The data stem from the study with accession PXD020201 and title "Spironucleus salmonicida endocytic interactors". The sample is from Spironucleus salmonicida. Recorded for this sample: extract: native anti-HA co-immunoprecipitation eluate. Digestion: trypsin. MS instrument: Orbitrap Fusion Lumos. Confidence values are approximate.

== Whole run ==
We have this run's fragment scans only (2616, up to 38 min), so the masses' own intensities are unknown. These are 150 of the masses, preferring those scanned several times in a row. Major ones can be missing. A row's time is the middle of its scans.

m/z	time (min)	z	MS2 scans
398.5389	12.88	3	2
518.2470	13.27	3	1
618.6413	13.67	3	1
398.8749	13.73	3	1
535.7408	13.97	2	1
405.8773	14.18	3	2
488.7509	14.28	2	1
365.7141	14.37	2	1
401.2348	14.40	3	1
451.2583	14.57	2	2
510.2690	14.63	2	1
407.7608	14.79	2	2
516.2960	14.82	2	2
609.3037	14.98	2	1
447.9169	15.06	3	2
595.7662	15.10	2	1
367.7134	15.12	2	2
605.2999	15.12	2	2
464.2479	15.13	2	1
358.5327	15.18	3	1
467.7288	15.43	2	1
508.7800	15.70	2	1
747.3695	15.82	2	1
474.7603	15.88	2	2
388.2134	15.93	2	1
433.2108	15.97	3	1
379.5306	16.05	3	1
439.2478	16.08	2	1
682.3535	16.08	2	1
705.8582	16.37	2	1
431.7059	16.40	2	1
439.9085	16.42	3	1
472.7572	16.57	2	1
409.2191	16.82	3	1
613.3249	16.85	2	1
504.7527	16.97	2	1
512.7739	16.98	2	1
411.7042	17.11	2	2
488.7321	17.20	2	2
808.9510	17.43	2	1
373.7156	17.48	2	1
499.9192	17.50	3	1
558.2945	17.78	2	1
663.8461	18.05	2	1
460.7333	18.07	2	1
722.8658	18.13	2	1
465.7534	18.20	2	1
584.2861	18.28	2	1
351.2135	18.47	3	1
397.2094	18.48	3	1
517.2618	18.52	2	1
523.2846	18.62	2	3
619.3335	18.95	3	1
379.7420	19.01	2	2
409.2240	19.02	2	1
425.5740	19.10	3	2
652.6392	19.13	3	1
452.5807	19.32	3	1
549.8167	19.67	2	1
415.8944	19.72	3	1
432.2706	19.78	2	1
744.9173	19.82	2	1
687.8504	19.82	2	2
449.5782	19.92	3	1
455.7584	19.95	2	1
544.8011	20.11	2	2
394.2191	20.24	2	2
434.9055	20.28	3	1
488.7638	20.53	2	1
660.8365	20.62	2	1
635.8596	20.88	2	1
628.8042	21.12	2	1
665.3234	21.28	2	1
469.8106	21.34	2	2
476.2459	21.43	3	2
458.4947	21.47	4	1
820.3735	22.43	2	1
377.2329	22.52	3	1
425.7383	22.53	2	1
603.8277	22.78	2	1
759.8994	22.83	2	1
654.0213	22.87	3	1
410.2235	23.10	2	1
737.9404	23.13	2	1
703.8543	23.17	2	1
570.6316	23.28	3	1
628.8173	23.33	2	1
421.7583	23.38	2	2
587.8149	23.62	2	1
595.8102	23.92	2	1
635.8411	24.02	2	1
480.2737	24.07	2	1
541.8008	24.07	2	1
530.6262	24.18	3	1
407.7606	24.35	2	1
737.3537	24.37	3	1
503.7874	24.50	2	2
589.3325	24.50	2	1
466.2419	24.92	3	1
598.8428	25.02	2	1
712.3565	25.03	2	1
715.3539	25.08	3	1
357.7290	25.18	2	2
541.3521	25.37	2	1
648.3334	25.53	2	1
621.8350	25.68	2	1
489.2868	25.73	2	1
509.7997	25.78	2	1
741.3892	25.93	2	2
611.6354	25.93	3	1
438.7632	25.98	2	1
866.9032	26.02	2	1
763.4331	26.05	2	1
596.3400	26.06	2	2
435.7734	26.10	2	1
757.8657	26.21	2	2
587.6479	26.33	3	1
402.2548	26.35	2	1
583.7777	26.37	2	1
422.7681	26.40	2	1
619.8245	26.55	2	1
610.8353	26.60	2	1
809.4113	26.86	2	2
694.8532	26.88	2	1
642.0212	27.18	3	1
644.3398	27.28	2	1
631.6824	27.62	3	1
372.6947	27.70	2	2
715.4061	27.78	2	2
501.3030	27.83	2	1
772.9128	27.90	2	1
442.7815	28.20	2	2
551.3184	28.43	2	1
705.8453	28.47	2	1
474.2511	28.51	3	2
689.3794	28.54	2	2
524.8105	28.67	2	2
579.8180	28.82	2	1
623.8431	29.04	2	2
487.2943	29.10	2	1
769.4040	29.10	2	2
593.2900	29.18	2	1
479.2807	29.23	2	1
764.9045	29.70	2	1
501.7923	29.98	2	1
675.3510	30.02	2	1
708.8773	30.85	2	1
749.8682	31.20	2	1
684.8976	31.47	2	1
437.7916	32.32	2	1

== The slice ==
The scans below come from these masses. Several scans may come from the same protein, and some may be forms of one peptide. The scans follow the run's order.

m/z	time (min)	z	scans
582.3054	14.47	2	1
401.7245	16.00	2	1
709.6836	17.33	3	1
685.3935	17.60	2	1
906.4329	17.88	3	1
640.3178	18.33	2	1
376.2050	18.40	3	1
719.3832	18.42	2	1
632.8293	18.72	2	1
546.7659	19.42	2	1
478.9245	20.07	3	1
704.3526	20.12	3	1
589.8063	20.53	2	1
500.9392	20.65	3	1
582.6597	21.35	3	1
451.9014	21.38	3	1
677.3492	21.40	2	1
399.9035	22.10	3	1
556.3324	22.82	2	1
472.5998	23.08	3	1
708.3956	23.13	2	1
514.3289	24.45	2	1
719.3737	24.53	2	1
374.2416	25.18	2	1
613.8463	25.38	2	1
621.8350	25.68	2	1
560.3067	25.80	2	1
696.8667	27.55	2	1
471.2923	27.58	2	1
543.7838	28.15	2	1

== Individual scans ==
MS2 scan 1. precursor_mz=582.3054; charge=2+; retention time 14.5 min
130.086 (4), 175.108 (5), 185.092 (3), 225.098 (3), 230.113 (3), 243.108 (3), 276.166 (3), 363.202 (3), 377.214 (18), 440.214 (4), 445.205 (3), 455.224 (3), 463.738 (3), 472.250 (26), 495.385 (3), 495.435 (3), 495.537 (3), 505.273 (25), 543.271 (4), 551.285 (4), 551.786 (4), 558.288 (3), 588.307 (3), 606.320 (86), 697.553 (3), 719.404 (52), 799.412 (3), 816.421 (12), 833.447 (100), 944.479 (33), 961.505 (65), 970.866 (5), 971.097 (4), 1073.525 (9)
Peptide candidates: {"TTQNLTQTTR": "firm"}
From: Kinase (SS50377_17803, V6LDD9)
Explained peaks: {"y7": 833.447, "y5": 606.320, "y8": 961.505, "y6": 719.404, "y8-NH3": 944.479, "y8-H2O 2+": 472.250, "y4": 505.273, "y3": 377.214, "y7-NH3": 816.421, "a2": 175.108, "b4": 445.205, "y2": 276.166, "y5-H2O": 588.307, "TQ internal": 230.113, "b5": 558.288, "QN internal": 243.108, "b2-H2O": 185.092}

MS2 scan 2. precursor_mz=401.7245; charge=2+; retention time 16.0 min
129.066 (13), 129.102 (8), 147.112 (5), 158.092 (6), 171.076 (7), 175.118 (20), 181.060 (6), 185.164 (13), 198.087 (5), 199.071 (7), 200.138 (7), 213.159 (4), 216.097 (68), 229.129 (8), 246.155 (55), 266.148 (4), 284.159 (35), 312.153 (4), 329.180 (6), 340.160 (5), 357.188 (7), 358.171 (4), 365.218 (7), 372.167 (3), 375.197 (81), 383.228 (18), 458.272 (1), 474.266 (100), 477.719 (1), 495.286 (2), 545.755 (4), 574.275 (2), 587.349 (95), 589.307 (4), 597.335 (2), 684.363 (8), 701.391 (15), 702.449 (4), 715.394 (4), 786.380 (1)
Peptide candidates: {"TNIVEAR": "good"}
From: Kinesin-like protein (SS50377_14110, V6LQY3)
Explained peaks: {"y4": 474.266, "y5": 587.349, "y3": 375.197, "b2": 216.097, "y2": 246.155, "y1": 175.118, "y6": 701.391, "IV-CO internal": 185.164, "y2-NH3": 229.129, "y6-NH3": 684.363, "b2-NH3": 199.071, "y3-H2O": 357.188, "b3": 329.180, "y1-NH3": 158.092, "b2-H2O": 198.087, "IV internal": 213.159, "b3-NH3": 312.153, "y3-NH3": 358.171}

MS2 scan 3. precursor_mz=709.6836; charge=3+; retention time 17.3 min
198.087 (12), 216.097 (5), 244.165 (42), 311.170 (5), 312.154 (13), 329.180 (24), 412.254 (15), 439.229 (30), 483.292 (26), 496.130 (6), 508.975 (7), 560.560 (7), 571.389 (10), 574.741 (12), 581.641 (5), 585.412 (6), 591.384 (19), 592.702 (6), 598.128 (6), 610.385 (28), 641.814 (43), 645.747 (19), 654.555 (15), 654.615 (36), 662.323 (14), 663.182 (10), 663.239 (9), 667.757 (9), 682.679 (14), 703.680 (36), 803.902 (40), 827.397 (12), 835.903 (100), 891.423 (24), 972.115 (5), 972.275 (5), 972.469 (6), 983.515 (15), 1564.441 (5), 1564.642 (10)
Peptide candidates: {"QSLQPSNM(ox)EIKQEDAPAPK": "good"}
From: Kinase (SS50377_17803, V6LDD9)
Explained peaks: {"y15 2+": 835.903, "y2": 244.165, "y15-CH4SO 2+": 803.902, "p-H2O 3+": 703.680, "b4-H2O": 439.229, "y5": 483.292, "b3": 329.180, "y16-NH3 2+": 891.423, "y4": 412.254, "y9": 983.515, "b3-NH3": 312.154, "y15-NH3 2+": 827.397, "b2-H2O": 198.087, "b2": 216.097, "b3-H2O": 311.170}

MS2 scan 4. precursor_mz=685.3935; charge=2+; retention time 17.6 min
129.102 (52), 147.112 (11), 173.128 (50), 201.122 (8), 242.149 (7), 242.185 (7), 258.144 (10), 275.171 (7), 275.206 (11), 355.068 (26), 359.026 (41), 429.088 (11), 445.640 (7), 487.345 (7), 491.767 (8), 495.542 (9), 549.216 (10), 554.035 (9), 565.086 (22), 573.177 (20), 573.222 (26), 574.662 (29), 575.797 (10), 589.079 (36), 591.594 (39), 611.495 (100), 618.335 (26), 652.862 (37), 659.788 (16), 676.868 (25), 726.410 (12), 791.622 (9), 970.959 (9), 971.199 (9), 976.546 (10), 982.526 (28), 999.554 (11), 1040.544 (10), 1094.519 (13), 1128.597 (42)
Peptide candidates: {"KIEQNIQQLQK": "firm"}
From: Uncharacterized protein (SS50377_16276, V6LT50)
Explained peaks: {"y1-H2O": 129.102, "y9": 1128.597, "b8": 982.526, "b6": 726.410, "y8": 999.554, "y1": 147.112, "y2-NH3": 258.144, "b8 2+": 491.767, "y2": 275.171, "b2": 242.185}

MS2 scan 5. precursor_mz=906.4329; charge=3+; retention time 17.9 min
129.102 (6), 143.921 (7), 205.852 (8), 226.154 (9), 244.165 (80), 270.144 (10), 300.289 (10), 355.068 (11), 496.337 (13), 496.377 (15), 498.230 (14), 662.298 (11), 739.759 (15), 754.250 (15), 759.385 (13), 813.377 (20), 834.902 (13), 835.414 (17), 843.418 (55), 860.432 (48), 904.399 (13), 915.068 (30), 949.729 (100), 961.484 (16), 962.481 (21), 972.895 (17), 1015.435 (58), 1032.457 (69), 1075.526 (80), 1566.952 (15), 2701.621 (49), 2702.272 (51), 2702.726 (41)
Peptide candidates: {"SSEKTENQQPATNNLNTTDTEAVPK": "good"}
From: Kinase (SS50377_17803, V6LDD9)
Explained peaks: {"y10": 1075.526, "y2": 244.165, "b9": 1032.457, "b9-NH3": 1015.435, "y16 2+": 843.418, "y8": 860.432, "y18-H2O 2+": 962.481, "b15-NH3 2+": 813.377, "y9": 961.484, "PATNN internal": 498.230, "y7": 759.385, "y16-NH3 2+": 834.902, "b8": 904.399, "b6": 662.298, "PAT internal": 270.144, "y2-H2O": 226.154, "y1-H2O": 129.102}

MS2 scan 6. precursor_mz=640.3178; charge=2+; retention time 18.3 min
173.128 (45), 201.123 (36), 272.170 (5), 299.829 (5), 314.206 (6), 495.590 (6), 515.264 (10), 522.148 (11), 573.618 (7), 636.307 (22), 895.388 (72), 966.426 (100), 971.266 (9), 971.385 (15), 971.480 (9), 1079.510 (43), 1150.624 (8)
Peptide candidates: {"TVIAGSDSYNPR": "good"}
From: HECT E3 ubiquitin-protein ligase (SS50377_13985, V6LYU4)
Explained peaks: {"y9": 966.426, "y8": 895.388, "a2": 173.128, "y10": 1079.510, "b2": 201.123, "y5": 636.307, "b3": 314.206, "y2": 272.170}

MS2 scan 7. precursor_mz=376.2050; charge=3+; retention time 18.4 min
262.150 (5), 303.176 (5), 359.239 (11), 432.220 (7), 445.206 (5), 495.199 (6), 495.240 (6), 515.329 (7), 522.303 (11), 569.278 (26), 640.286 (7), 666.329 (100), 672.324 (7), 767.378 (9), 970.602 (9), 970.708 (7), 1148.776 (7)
Peptide candidates: {"VIFTPHEQR": "firm"}
From: Kinesin-like protein (SS50377_14110, V6LQY3)
Explained peaks: {"y5": 666.329, "y4": 569.278, "y6": 767.378, "y3": 432.220, "y2": 303.176}

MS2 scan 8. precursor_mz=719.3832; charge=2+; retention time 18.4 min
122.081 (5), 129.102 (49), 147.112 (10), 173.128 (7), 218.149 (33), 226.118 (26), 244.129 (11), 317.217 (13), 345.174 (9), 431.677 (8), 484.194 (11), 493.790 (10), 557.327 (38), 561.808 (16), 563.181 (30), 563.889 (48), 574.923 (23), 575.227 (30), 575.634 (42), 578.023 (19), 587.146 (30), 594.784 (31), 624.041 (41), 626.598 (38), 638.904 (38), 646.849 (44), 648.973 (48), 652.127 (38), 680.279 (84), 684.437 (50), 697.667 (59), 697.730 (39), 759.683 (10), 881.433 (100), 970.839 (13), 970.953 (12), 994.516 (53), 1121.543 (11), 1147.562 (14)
Peptide candidates: {"VTDKLYNASEVAK": "good"}
From: Uncharacterized protein (SS50377_16276, V6LT50)
Explained peaks: {"y8": 881.433, "y9": 994.516, "y1-H2O": 129.102, "b5": 557.327, "y2": 218.149, "y10 2+": 561.808, "y3": 317.217, "b10": 1121.543, "y1": 147.112, "TDK internal": 345.174, "a2": 173.128}

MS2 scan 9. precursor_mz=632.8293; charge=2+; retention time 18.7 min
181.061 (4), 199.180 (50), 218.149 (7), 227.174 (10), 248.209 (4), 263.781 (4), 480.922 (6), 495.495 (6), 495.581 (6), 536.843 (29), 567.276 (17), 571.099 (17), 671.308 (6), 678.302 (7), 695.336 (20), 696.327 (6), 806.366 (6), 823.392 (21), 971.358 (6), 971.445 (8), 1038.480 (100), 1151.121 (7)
Peptide candidates: {"LISQQQSFDAK": "firm"}
From: Uncharacterized protein (SS50377_12967, V6LTJ0)
Explained peaks: {"y9": 1038.480, "a2": 199.180, "y7": 823.392, "y6": 695.336, "y5": 567.276, "b2": 227.174, "y2": 218.149, "y6-NH3": 678.302, "y7-NH3": 806.366}

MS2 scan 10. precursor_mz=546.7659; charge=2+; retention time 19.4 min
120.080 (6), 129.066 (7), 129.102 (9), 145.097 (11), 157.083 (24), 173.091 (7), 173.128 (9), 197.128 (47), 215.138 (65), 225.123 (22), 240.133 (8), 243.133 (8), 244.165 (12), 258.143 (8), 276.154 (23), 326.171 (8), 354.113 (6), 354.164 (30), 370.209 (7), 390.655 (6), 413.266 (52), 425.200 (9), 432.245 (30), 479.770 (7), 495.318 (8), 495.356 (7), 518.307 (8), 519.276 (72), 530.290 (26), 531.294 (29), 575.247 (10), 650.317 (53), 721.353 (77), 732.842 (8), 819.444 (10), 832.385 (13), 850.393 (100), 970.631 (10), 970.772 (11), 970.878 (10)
Peptide candidates: {"EIEAMSGVEK": "firm"}
From: N-acetylglucosaminylphosphatidylinositol deacetylase (SS50377_10784, V6LYX9)
Explained peaks: {"y8": 850.393, "y7": 721.353, "y5": 519.276, "a2": 215.138, "y6": 650.317, "y4": 432.245, "b3-H2O": 354.164, "y2": 276.154, "b2-H2O": 225.123, "y8-H2O": 832.385, "y1-H2O": 129.102, "b4-H2O": 425.200, "y2-H2O": 258.143, "b2": 243.133}

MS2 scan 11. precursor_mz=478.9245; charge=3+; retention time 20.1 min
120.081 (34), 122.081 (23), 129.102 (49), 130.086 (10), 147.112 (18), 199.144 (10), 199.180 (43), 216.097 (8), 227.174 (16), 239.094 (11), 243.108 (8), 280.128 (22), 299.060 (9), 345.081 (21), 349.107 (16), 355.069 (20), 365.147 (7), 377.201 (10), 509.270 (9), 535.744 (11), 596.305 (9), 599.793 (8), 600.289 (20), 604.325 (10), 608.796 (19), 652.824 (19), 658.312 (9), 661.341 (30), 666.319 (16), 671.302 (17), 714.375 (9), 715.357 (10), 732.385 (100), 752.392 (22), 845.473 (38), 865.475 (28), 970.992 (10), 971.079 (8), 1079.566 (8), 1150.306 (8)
Peptide candidates: {"LNQDVLDKYQAK": "firm"}
From: Uncharacterized protein (SS50377_16276, V6LT50)
Explained peaks: {"y1-H2O": 129.102, "y11 2+": 661.341, "y7": 865.475, "y6": 752.392, "y11-NH3 2+": 652.824, "y1": 147.112, "y1-NH3": 130.086, "y4": 509.270, "y9": 1079.566}

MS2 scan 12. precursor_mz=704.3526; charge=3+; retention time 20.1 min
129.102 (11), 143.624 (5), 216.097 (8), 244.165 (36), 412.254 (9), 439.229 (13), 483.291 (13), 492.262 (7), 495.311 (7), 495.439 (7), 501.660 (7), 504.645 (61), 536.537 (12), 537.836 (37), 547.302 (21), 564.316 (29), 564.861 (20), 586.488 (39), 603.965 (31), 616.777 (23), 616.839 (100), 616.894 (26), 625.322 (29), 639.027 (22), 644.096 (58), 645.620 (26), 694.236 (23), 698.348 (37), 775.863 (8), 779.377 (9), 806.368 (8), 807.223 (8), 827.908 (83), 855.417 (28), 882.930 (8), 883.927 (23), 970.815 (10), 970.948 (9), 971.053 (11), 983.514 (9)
Relative to scan 3, this peptide measures about 15.99 Da lighter. Recurring here: that scan's b2, y2, y4, y5 and y9. Moved by the same mass, divided by the ion's charge: scan 3's y15 2+ to 827.908.
Peptide candidates: {"QSLQPSNMEIKQEDAPAPK": "good"}
From: Kinase (SS50377_17803, V6LDD9)
Explained peaks: {"y15 2+": 827.908, "p-H2O 3+": 698.348, "y2": 244.165, "y8": 855.417, "b4-H2O": 439.229, "y5": 483.291, "y1-H2O": 129.102, "y9": 983.514, "y14 2+": 779.377, "y4": 412.254, "y16-H2O 2+": 882.930, "b14-NH3 2+": 806.368, "b2": 216.097, "y9 2+": 492.262}

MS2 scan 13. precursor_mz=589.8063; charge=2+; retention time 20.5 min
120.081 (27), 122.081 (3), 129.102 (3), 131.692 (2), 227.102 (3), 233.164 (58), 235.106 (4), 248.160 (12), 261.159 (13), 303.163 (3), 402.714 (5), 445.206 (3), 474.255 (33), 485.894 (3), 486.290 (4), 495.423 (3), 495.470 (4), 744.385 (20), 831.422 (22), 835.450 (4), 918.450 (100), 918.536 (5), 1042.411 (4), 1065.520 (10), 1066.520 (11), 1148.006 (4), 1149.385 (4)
Peptide candidates: {"LFSSGVNPETK": "firm"}
From: N-acetylglucosaminylphosphatidylinositol deacetylase (SS50377_10784, V6LYX9)
Explained peaks: {"y9": 918.450, "a2": 233.164, "y4": 474.255, "imm. F": 120.081, "y8": 831.422, "y7": 744.385, "b2": 261.159, "y2": 248.160, "y10 isotope": 1066.520, "y10": 1065.520, "FS internal": 235.106, "y1-H2O": 129.102, "PE internal": 227.102}

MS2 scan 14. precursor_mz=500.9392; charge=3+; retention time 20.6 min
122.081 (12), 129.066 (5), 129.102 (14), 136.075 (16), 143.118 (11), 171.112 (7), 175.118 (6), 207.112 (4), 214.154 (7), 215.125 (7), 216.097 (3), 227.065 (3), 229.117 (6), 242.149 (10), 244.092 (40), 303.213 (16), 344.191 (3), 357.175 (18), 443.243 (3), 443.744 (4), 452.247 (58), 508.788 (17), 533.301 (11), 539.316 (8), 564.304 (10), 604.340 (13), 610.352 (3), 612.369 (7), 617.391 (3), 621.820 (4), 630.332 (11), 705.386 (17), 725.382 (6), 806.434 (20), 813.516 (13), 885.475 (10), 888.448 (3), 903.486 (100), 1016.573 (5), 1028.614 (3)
Peptide candidates: {"AGLDQLPTTATEKR": "firm"}
From: Uncharacterized protein (SS50377_16276, V6LT50)
Explained peaks: {"y8": 903.486, "y8 2+": 452.247, "DQ internal": 244.092, "y7": 806.434, "b4": 357.175, "y9 2+": 508.788, "y6": 705.386, "y2": 303.213, "y5": 604.340, "y11 2+": 630.332, "GL-CO internal": 143.118, "y4": 533.301, "y10-NH3 2+": 564.304, "b3": 242.149, "y8-H2O": 885.475, "a3": 214.154, "GL internal": 171.112, "y1": 175.118, "LD internal": 229.117, "y9": 1016.573, "b2": 129.066, "y8-H2O 2+ isotope": 443.744, "y11-NH3 2+": 621.820, "y8-H2O 2+": 443.243, "DQ-CO internal": 216.097, "y6-H2O 2+": 344.191}

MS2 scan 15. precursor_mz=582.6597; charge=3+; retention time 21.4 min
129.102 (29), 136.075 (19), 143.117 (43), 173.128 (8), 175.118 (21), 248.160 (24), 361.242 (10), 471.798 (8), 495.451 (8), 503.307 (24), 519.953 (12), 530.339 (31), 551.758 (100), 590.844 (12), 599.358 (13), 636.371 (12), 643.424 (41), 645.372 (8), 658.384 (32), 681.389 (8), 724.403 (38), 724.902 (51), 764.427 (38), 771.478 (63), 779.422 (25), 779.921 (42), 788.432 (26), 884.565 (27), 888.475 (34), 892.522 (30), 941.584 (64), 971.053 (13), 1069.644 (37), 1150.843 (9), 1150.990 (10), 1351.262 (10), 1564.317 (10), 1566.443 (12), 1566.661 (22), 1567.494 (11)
Peptide candidates: {"AVQSYQQGIQIVQKR": "firm"}
From: Kinesin-like protein (SS50377_14110, V6LQY3)
Explained peaks: {"y8": 941.584, "y6": 771.478, "y12 2+ isotope": 724.902, "a2": 143.117, "y13-NH3 2+": 779.921, "y5": 643.424, "y12 2+": 724.403, "y9": 1069.644, "y4": 530.339, "y7": 884.565, "y13 2+": 788.432, "y13-H2O 2+": 779.422, "y1": 175.118, "imm. Y": 136.075, "y10 2+": 599.358, "y10-NH3 2+": 590.844}
Probably co-isolated: SALKQFQITK (2+, m/z 582.34): y2 248.160, y3 361.242, y5 636.371, y6 764.427, y7 892.522

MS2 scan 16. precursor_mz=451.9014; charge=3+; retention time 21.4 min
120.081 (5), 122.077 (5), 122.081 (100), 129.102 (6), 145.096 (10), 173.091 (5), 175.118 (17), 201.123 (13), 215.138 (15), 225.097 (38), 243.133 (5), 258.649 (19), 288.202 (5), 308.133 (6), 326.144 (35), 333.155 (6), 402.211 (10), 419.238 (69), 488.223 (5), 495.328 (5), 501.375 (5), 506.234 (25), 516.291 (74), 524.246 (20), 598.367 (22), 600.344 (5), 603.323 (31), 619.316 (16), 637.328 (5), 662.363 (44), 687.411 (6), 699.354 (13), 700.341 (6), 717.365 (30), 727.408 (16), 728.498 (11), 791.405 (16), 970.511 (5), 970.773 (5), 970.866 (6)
Peptide candidates: {"SHTPTINSPPFR": "firm"}
From: Kinesin-like protein (SS50377_14110, V6LQY3)
Explained peaks: {"y4": 516.291, "y3": 419.238, "b2": 225.097, "b3": 326.144, "y5": 603.323, "y6": 717.365, "b5-H2O": 506.234, "b5": 524.246, "y4 2+": 258.649, "y1": 175.118, "b6-H2O": 619.316, "TI internal": 215.138, "y6-H2O": 699.354, "y3-NH3": 402.211, "y6-NH3": 700.341, "b3-H2O": 308.133, "imm. F": 120.081, "b6": 637.328}

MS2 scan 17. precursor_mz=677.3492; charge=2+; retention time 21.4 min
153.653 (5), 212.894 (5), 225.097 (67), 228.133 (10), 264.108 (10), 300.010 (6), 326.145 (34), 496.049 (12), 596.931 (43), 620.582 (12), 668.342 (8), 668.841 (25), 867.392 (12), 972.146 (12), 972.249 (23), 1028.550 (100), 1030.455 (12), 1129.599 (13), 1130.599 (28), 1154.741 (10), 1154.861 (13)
Peptide candidates: {"SHTPTINSPPFR": "tentative"}
From: Kinesin-like protein (SS50377_14110, V6LQY3), if the peptide is right
Explained peaks: {"y9": 1028.550, "b2": 225.097, "b3": 326.145, "p-NH3 2+": 668.841, "y10": 1129.599, "IN internal": 228.133, "p-H2O 2+": 668.342}

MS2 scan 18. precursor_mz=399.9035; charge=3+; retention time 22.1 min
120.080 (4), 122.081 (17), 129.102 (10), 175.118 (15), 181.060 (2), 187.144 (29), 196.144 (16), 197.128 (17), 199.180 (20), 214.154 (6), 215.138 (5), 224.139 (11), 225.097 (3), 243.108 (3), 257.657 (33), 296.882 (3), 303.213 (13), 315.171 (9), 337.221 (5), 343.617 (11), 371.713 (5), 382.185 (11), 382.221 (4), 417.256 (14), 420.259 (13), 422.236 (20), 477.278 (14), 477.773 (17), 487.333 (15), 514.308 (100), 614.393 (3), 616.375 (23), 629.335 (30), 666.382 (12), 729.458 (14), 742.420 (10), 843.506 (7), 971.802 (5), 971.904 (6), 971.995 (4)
Peptide candidates: {"QLLTIDPNKR": "firm"}
From: non-specific serine/threonine protein kinase (SS50377_18586, V6LC04)
Explained peaks: {"y4": 514.308, "y4 2+": 257.657, "y5": 629.335, "LT-CO internal": 187.144, "y7 2+": 422.236, "LT-H2O internal": 197.128, "y1": 175.118, "y3": 417.256, "y2": 303.213, "b6-H2O": 666.382, "b2-H2O": 224.139, "y6": 742.420, "y5 2+": 315.171, "a2": 214.154, "LT internal": 215.138, "b3-H2O": 337.221, "y6 2+": 371.713}

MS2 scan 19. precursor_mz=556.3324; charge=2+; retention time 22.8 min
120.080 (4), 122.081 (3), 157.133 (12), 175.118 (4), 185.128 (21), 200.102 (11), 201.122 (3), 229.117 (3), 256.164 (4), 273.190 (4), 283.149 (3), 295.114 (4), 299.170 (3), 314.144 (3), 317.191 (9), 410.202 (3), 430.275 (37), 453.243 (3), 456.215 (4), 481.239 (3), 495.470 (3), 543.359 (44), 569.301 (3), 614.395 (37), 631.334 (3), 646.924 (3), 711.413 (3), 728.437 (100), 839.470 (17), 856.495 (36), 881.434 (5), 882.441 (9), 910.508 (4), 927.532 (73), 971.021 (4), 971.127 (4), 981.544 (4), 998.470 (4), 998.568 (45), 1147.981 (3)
Peptide candidates: {"IAAQNAILAAR": "firm"}
From: Nucleolar protein NOP5 (SS50377_13796, V6LR89)
Explained peaks: {"y7": 728.437, "y9": 927.532, "y10": 998.568, "y5": 543.359, "y6": 614.395, "y4": 430.275, "y8": 856.495, "b2": 185.128, "y8-NH3": 839.470, "a2": 157.133, "AQ internal": 200.102, "y3": 317.191, "y10-NH3": 981.544, "b3": 256.164, "y1": 175.118, "y9-NH3": 910.508, "b5-NH3": 481.239, "y7-NH3": 711.413, "b6": 569.301, "NAI internal": 299.170, "AQN internal": 314.144}

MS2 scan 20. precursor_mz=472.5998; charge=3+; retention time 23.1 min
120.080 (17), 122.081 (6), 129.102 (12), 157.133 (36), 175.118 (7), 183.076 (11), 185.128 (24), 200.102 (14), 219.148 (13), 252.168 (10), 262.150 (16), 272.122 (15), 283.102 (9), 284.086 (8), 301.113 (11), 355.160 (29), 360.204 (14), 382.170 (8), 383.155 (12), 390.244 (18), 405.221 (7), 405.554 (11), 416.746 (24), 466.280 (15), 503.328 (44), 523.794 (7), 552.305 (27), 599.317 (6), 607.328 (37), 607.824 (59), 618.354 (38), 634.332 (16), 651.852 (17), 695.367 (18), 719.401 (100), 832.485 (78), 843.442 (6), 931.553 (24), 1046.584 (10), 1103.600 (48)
Peptide candidates: {"IAQGDVLTDLKSR": "firm"}
From: N-acetylglucosaminylphosphatidylinositol deacetylase (SS50377_10784, V6LYX9)
Explained peaks: {"y6": 719.401, "y7": 832.485, "y11-NH3 2+": 607.824, "y10": 1103.600, "y4": 503.328, "y5": 618.354, "y11-H2O 2+": 607.328, "a2": 157.133, "y10 2+": 552.305, "y8": 931.553, "b2": 185.128, "y7 2+": 416.746, "y3": 390.244, "y12 2+": 651.852, "y2": 262.150, "y8 2+": 466.280, "GDV internal": 272.122, "y6 2+": 360.204, "AQ internal": 200.102, "QGD internal": 301.113, "y9": 1046.584, "y4 2+": 252.168, "y1": 175.118, "y9 2+": 523.794}

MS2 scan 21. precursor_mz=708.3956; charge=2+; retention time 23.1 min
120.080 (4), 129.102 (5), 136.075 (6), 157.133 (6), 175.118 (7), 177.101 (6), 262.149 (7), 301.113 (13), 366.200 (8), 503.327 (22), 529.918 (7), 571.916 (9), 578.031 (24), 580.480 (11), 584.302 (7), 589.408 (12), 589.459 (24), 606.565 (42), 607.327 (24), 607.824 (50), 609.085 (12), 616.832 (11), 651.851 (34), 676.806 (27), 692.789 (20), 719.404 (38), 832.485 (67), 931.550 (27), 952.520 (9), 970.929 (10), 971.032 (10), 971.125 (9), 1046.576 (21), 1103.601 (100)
Same neutral mass as scan 20, in a different charge state and at about the same time. Shared peaks include that scan's y2, y4, y6, y7, y8, y9, y10 and y12 2+.
Peptide candidates: {"IAQGDVLTDLKSR": "firm"}
From: N-acetylglucosaminylphosphatidylinositol deacetylase (SS50377_10784, V6LYX9)
Explained peaks: {"y10": 1103.601, "y7": 832.485, "y11-NH3 2+": 607.824, "y6": 719.404, "y12 2+": 651.851, "y8": 931.550, "y11-H2O 2+": 607.327, "y4": 503.327, "y9": 1046.576, "QGD internal": 301.113, "y1": 175.118, "b6": 584.302, "y2": 262.149, "a2": 157.133}

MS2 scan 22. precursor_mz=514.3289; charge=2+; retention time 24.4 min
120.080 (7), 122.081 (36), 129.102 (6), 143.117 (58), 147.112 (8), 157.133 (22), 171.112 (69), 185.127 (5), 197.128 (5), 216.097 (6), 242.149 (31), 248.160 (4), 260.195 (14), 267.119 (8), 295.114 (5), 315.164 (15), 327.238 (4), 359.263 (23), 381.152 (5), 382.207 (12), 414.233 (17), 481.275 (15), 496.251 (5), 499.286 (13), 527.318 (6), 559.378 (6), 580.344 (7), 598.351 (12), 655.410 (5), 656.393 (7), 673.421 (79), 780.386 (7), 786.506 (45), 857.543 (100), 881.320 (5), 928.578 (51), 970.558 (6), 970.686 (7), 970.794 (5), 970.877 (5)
Peptide candidates: {"VAAINTVVIK": "firm"}
From: Kinase (SS50377_17803, V6LDD9)
Explained peaks: {"y8": 857.543, "y6": 673.421, "b2": 171.112, "a2": 143.117, "y9": 928.578, "y7": 786.506, "b3": 242.149, "y3": 359.263, "AI-CO internal": 157.133, "NTVV internal": 414.233, "NTV internal": 315.164, "y2": 260.195, "y1": 147.112, "y6-NH3": 656.393, "y5": 559.378, "y1-H2O": 129.102, "NT internal": 216.097, "y6-H2O": 655.410, "AI internal": 185.127}

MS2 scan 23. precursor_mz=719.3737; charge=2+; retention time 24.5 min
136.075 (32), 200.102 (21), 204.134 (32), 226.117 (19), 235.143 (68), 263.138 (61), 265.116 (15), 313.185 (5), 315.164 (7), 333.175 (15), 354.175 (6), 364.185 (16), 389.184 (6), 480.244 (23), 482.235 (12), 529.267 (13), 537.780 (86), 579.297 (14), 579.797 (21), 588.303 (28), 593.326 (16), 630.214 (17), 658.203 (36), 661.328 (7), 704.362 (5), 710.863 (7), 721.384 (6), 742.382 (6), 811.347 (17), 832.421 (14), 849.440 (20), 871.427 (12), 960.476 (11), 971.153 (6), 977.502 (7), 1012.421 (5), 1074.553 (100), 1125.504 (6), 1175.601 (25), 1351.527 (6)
Peptide candidates: {"VYTPQQQLFEGK": "firm"}
From: N-acetylglucosaminylphosphatidylinositol deacetylase (SS50377_10784, V6LYX9)
Explained peaks: {"y9": 1074.553, "y9 2+": 537.780, "a2": 235.143, "b2": 263.138, "imm. Y": 136.075, "y2": 204.134, "y10 2+": 588.303, "y10": 1175.601, "y4": 480.244, "y7": 849.440, "PQ internal": 226.117, "b3": 364.185, "y5": 593.326, "y3": 333.175, "YT internal": 265.116, "y10-H2O 2+": 579.297, "y7-NH3": 832.421, "y9-NH3 2+": 529.267, "PQQQ internal": 482.235, "y8-NH3": 960.476, "y8": 977.502, "y3-H2O": 315.164, "y11-NH3 2+": 661.328, "PQQ internal": 354.175, "PQQQLF internal": 742.382, "y6": 721.384, "y6-NH3": 704.362}

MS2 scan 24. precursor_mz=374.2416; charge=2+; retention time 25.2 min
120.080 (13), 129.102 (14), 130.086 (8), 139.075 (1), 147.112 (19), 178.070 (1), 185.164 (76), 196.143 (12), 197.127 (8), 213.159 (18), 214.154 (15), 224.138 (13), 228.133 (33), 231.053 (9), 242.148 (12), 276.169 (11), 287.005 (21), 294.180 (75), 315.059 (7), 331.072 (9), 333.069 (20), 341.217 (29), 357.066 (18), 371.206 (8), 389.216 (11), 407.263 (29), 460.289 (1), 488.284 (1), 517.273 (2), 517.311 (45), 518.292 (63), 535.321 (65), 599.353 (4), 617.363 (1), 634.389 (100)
Peptide candidates: {"AGLVIFK": "tentative"}
From: Guanine nucleotide-binding protein-like 1 (SS50377_14091, V6LN25), if the peptide is right
Explained peaks: {"y2": 294.180, "y3": 407.263, "b4": 341.217, "y1": 147.112, "a3": 214.154, "y1-H2O": 129.102, "imm. F": 120.080, "b3-H2O": 224.138, "b3": 242.148, "y2-H2O": 276.169, "y1-NH3": 130.086}

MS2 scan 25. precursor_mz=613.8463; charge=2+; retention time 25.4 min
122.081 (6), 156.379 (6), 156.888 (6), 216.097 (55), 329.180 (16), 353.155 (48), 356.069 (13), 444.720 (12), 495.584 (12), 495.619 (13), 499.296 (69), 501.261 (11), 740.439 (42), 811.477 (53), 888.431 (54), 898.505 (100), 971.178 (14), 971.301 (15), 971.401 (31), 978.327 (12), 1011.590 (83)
Peptide candidates: {"SQLSAQLPNLR": "firm"}
From: Signal recognition particle subunit SRP68 (SS50377_10433, V6M722)
Explained peaks: {"y8": 898.505, "y9": 1011.590, "y4": 499.296, "b2": 216.097, "y7": 811.477, "y6": 740.439, "b3": 329.180}

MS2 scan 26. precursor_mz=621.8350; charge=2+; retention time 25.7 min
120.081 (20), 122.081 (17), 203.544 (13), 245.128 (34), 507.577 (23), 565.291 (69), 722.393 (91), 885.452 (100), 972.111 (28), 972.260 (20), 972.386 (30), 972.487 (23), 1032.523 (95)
Peptide candidates: {"LPFYGTGFGKR": "good"}
From: N-acetylglucosaminylphosphatidylinositol deacetylase (SS50377_10784, V6LYX9)
Explained peaks: {"y8": 885.452, "y9": 1032.523, "y7": 722.393, "y10 2+": 565.291, "PF internal": 245.128, "imm. F": 120.081}

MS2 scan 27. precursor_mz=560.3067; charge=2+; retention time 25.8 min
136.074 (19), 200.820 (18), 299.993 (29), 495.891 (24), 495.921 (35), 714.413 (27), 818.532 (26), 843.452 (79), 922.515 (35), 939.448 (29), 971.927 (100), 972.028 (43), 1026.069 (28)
Peptide candidates: {"LYEIIDTPR": "good"}
From: non-specific serine/threonine protein kinase (SS50377_18586, V6LC04)
Explained peaks: {"y7": 843.452, "y6": 714.413, "imm. Y": 136.074}

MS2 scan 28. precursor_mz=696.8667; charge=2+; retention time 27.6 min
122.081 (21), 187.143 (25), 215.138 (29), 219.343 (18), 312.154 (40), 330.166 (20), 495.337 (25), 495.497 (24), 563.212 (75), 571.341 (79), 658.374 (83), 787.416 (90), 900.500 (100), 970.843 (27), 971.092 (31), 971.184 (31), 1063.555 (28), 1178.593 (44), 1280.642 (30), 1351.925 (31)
Peptide candidates: {"ITDYLESPDVLK": "firm"}
From: Uncharacterized protein (SS50377_14326, V6LM95)
Explained peaks: {"y8": 900.500, "y7": 787.416, "y6": 658.374, "y5": 571.341, "y10": 1178.593, "b3-H2O": 312.154, "b2": 215.138, "y9": 1063.555, "a2": 187.143, "b3": 330.166}

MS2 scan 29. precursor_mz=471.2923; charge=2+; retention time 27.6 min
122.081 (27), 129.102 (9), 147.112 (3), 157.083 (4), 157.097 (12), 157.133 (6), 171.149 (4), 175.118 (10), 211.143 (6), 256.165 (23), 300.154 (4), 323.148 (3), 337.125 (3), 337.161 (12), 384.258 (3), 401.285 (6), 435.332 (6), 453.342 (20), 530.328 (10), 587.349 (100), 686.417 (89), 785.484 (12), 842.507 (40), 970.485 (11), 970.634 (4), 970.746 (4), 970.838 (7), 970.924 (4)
Peptide candidates: {"VGVVGEILR": "firm"}
From: N-acetylglucosaminylphosphatidylinositol deacetylase (SS50377_10784, V6LYX9)
Explained peaks: {"y5": 587.349, "y6": 686.417, "y8": 842.507, "b3": 256.165, "b2": 157.097, "y7": 785.484, "y1": 175.118, "y4": 530.328, "a2": 129.102, "y3": 401.285, "GEI internal": 300.154, "y3-NH3": 384.258}

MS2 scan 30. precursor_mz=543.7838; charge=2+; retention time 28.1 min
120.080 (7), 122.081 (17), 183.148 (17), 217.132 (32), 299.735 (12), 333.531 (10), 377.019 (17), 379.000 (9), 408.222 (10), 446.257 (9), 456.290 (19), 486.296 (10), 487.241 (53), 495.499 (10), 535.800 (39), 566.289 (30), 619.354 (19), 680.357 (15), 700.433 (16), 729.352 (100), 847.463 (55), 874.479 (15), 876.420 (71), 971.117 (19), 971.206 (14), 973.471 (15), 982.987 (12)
Against scan 26, the neutral mass is about 156.10 Da lighter. Shifted by that mass, divided by the ion's charge: scan 26's y7 to 566.289 (y6 here), y8 to 729.352 (y7 here), y9 to 876.420 (y8 here), y10 2+ to 487.241 (y9 2+ here).
Peptide candidates: {"LPFYGTGFGK": "firm"}
From: N-acetylglucosaminylphosphatidylinositol deacetylase (SS50377_10784, V6LYX9)
Explained peaks: {"y7": 729.352, "y8": 876.420, "y9 2+": 487.241, "y6": 566.289, "a2": 183.148, "y9": 973.471, "y4": 408.222, "imm. F": 120.080}

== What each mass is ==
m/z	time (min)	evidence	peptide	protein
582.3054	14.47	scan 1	TTQNLTQTTR	Kinase (V6LDD9)
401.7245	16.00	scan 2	TNIVEAR	Kinesin-like protein (V6LQY3)
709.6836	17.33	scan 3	QSLQPSNM(ox)EIKQEDAPAPK	Kinase (V6LDD9)
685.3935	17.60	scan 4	KIEQNIQQLQK	Uncharacterized protein (V6LT50)
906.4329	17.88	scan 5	SSEKTENQQPATNNLNTTDTEAVPK	Kinase (V6LDD9)
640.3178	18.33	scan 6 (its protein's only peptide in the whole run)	TVIAGSDSYNPR	HECT E3 ubiquitin-protein ligase (V6LYU4) (rests on one peptide)
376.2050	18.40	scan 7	VIFTPHEQR	Kinesin-like protein (V6LQY3)
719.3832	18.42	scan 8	VTDKLYNASEVAK	Uncharacterized protein (V6LT50)
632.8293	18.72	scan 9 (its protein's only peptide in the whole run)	LISQQQSFDAK	Uncharacterized protein (V6LTJ0) (rests on one peptide)
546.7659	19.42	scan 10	EIEAMSGVEK	N-acetylglucosaminylphosphatidylinositol deacetylase (V6LYX9)
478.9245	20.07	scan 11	LNQDVLDKYQAK	Uncharacterized protein (V6LT50)
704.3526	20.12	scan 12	QSLQPSNMEIKQEDAPAPK	Kinase (V6LDD9)
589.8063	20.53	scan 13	LFSSGVNPETK	N-acetylglucosaminylphosphatidylinositol deacetylase (V6LYX9)
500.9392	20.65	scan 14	AGLDQLPTTATEKR	Uncharacterized protein (V6LT50)
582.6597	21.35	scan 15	AVQSYQQGIQIVQKR	Kinesin-like protein (V6LQY3)
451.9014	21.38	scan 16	SHTPTINSPPFR	Kinesin-like protein (V6LQY3)
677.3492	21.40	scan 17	SHTPTINSPPFR (uncertain)	Kinesin-like protein (V6LQY3), if the peptide is right
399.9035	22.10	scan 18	QLLTIDPNKR	non-specific serine/threonine protein kinase (V6LC04)
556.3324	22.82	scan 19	IAAQNAILAAR	Nucleolar protein NOP5 (V6LR89)
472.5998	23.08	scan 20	IAQGDVLTDLKSR	N-acetylglucosaminylphosphatidylinositol deacetylase (V6LYX9)
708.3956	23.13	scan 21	IAQGDVLTDLKSR	N-acetylglucosaminylphosphatidylinositol deacetylase (V6LYX9)
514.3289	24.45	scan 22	VAAINTVVIK	Kinase (V6LDD9)
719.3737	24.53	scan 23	VYTPQQQLFEGK	N-acetylglucosaminylphosphatidylinositol deacetylase (V6LYX9)
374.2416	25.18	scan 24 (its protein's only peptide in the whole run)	AGLVIFK (uncertain)	Guanine nucleotide-binding protein-like 1 (V6LN25), if the peptide is right (rests on one peptide)
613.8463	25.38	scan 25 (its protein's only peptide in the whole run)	SQLSAQLPNLR	Signal recognition particle subunit SRP68 (V6M722) (rests on one peptide)
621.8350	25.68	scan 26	LPFYGTGFGKR	N-acetylglucosaminylphosphatidylinositol deacetylase (V6LYX9)
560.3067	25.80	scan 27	LYEIIDTPR	non-specific serine/threonine protein kinase (V6LC04)
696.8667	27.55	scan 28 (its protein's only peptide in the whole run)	ITDYLESPDVLK	Uncharacterized protein (V6LM95) (rests on one peptide)
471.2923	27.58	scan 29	VGVVGEILR	N-acetylglucosaminylphosphatidylinositol deacetylase (V6LYX9)
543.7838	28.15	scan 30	LPFYGTGFGK	N-acetylglucosaminylphosphatidylinositol deacetylase (V6LYX9)

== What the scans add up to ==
- Scans 1, 3, 5, 12 and 22: 4 peptides of Kinase (SS50377_17803, V6LDD9). These scans cover residues 494-518, 524-542, 550-559 and 622-631 of its 1079 residues.
- Scans 2, 7, 15 and 16: 4 peptides of Kinesin-like protein (SS50377_14110, V6LQY3). These scans cover residues 38-44, 506-520, 698-706 and 886-897 of its 916 residues. Scan 17 may belong here too.
- Scans 4, 8, 11 and 14: 4 peptides of Uncharacterized protein (SS50377_16276, V6LT50). These scans cover residues 99-112, 183-195, 408-419 and 467-477 of its 504 residues.
- Scans 10, 13, 20, 21, 23, 26, 29 and 30: 7 peptides of N-acetylglucosaminylphosphatidylinositol deacetylase (SS50377_10784, V6LYX9). These scans cover residues 185-193, 237-261, 352-362, 367-376 and 392-402 of its 580 residues.
- Scans 18 and 27: 2 peptides of non-specific serine/threonine protein kinase (SS50377_18586, V6LC04). These scans cover residues 81-89 and 249-258 of its 562 residues.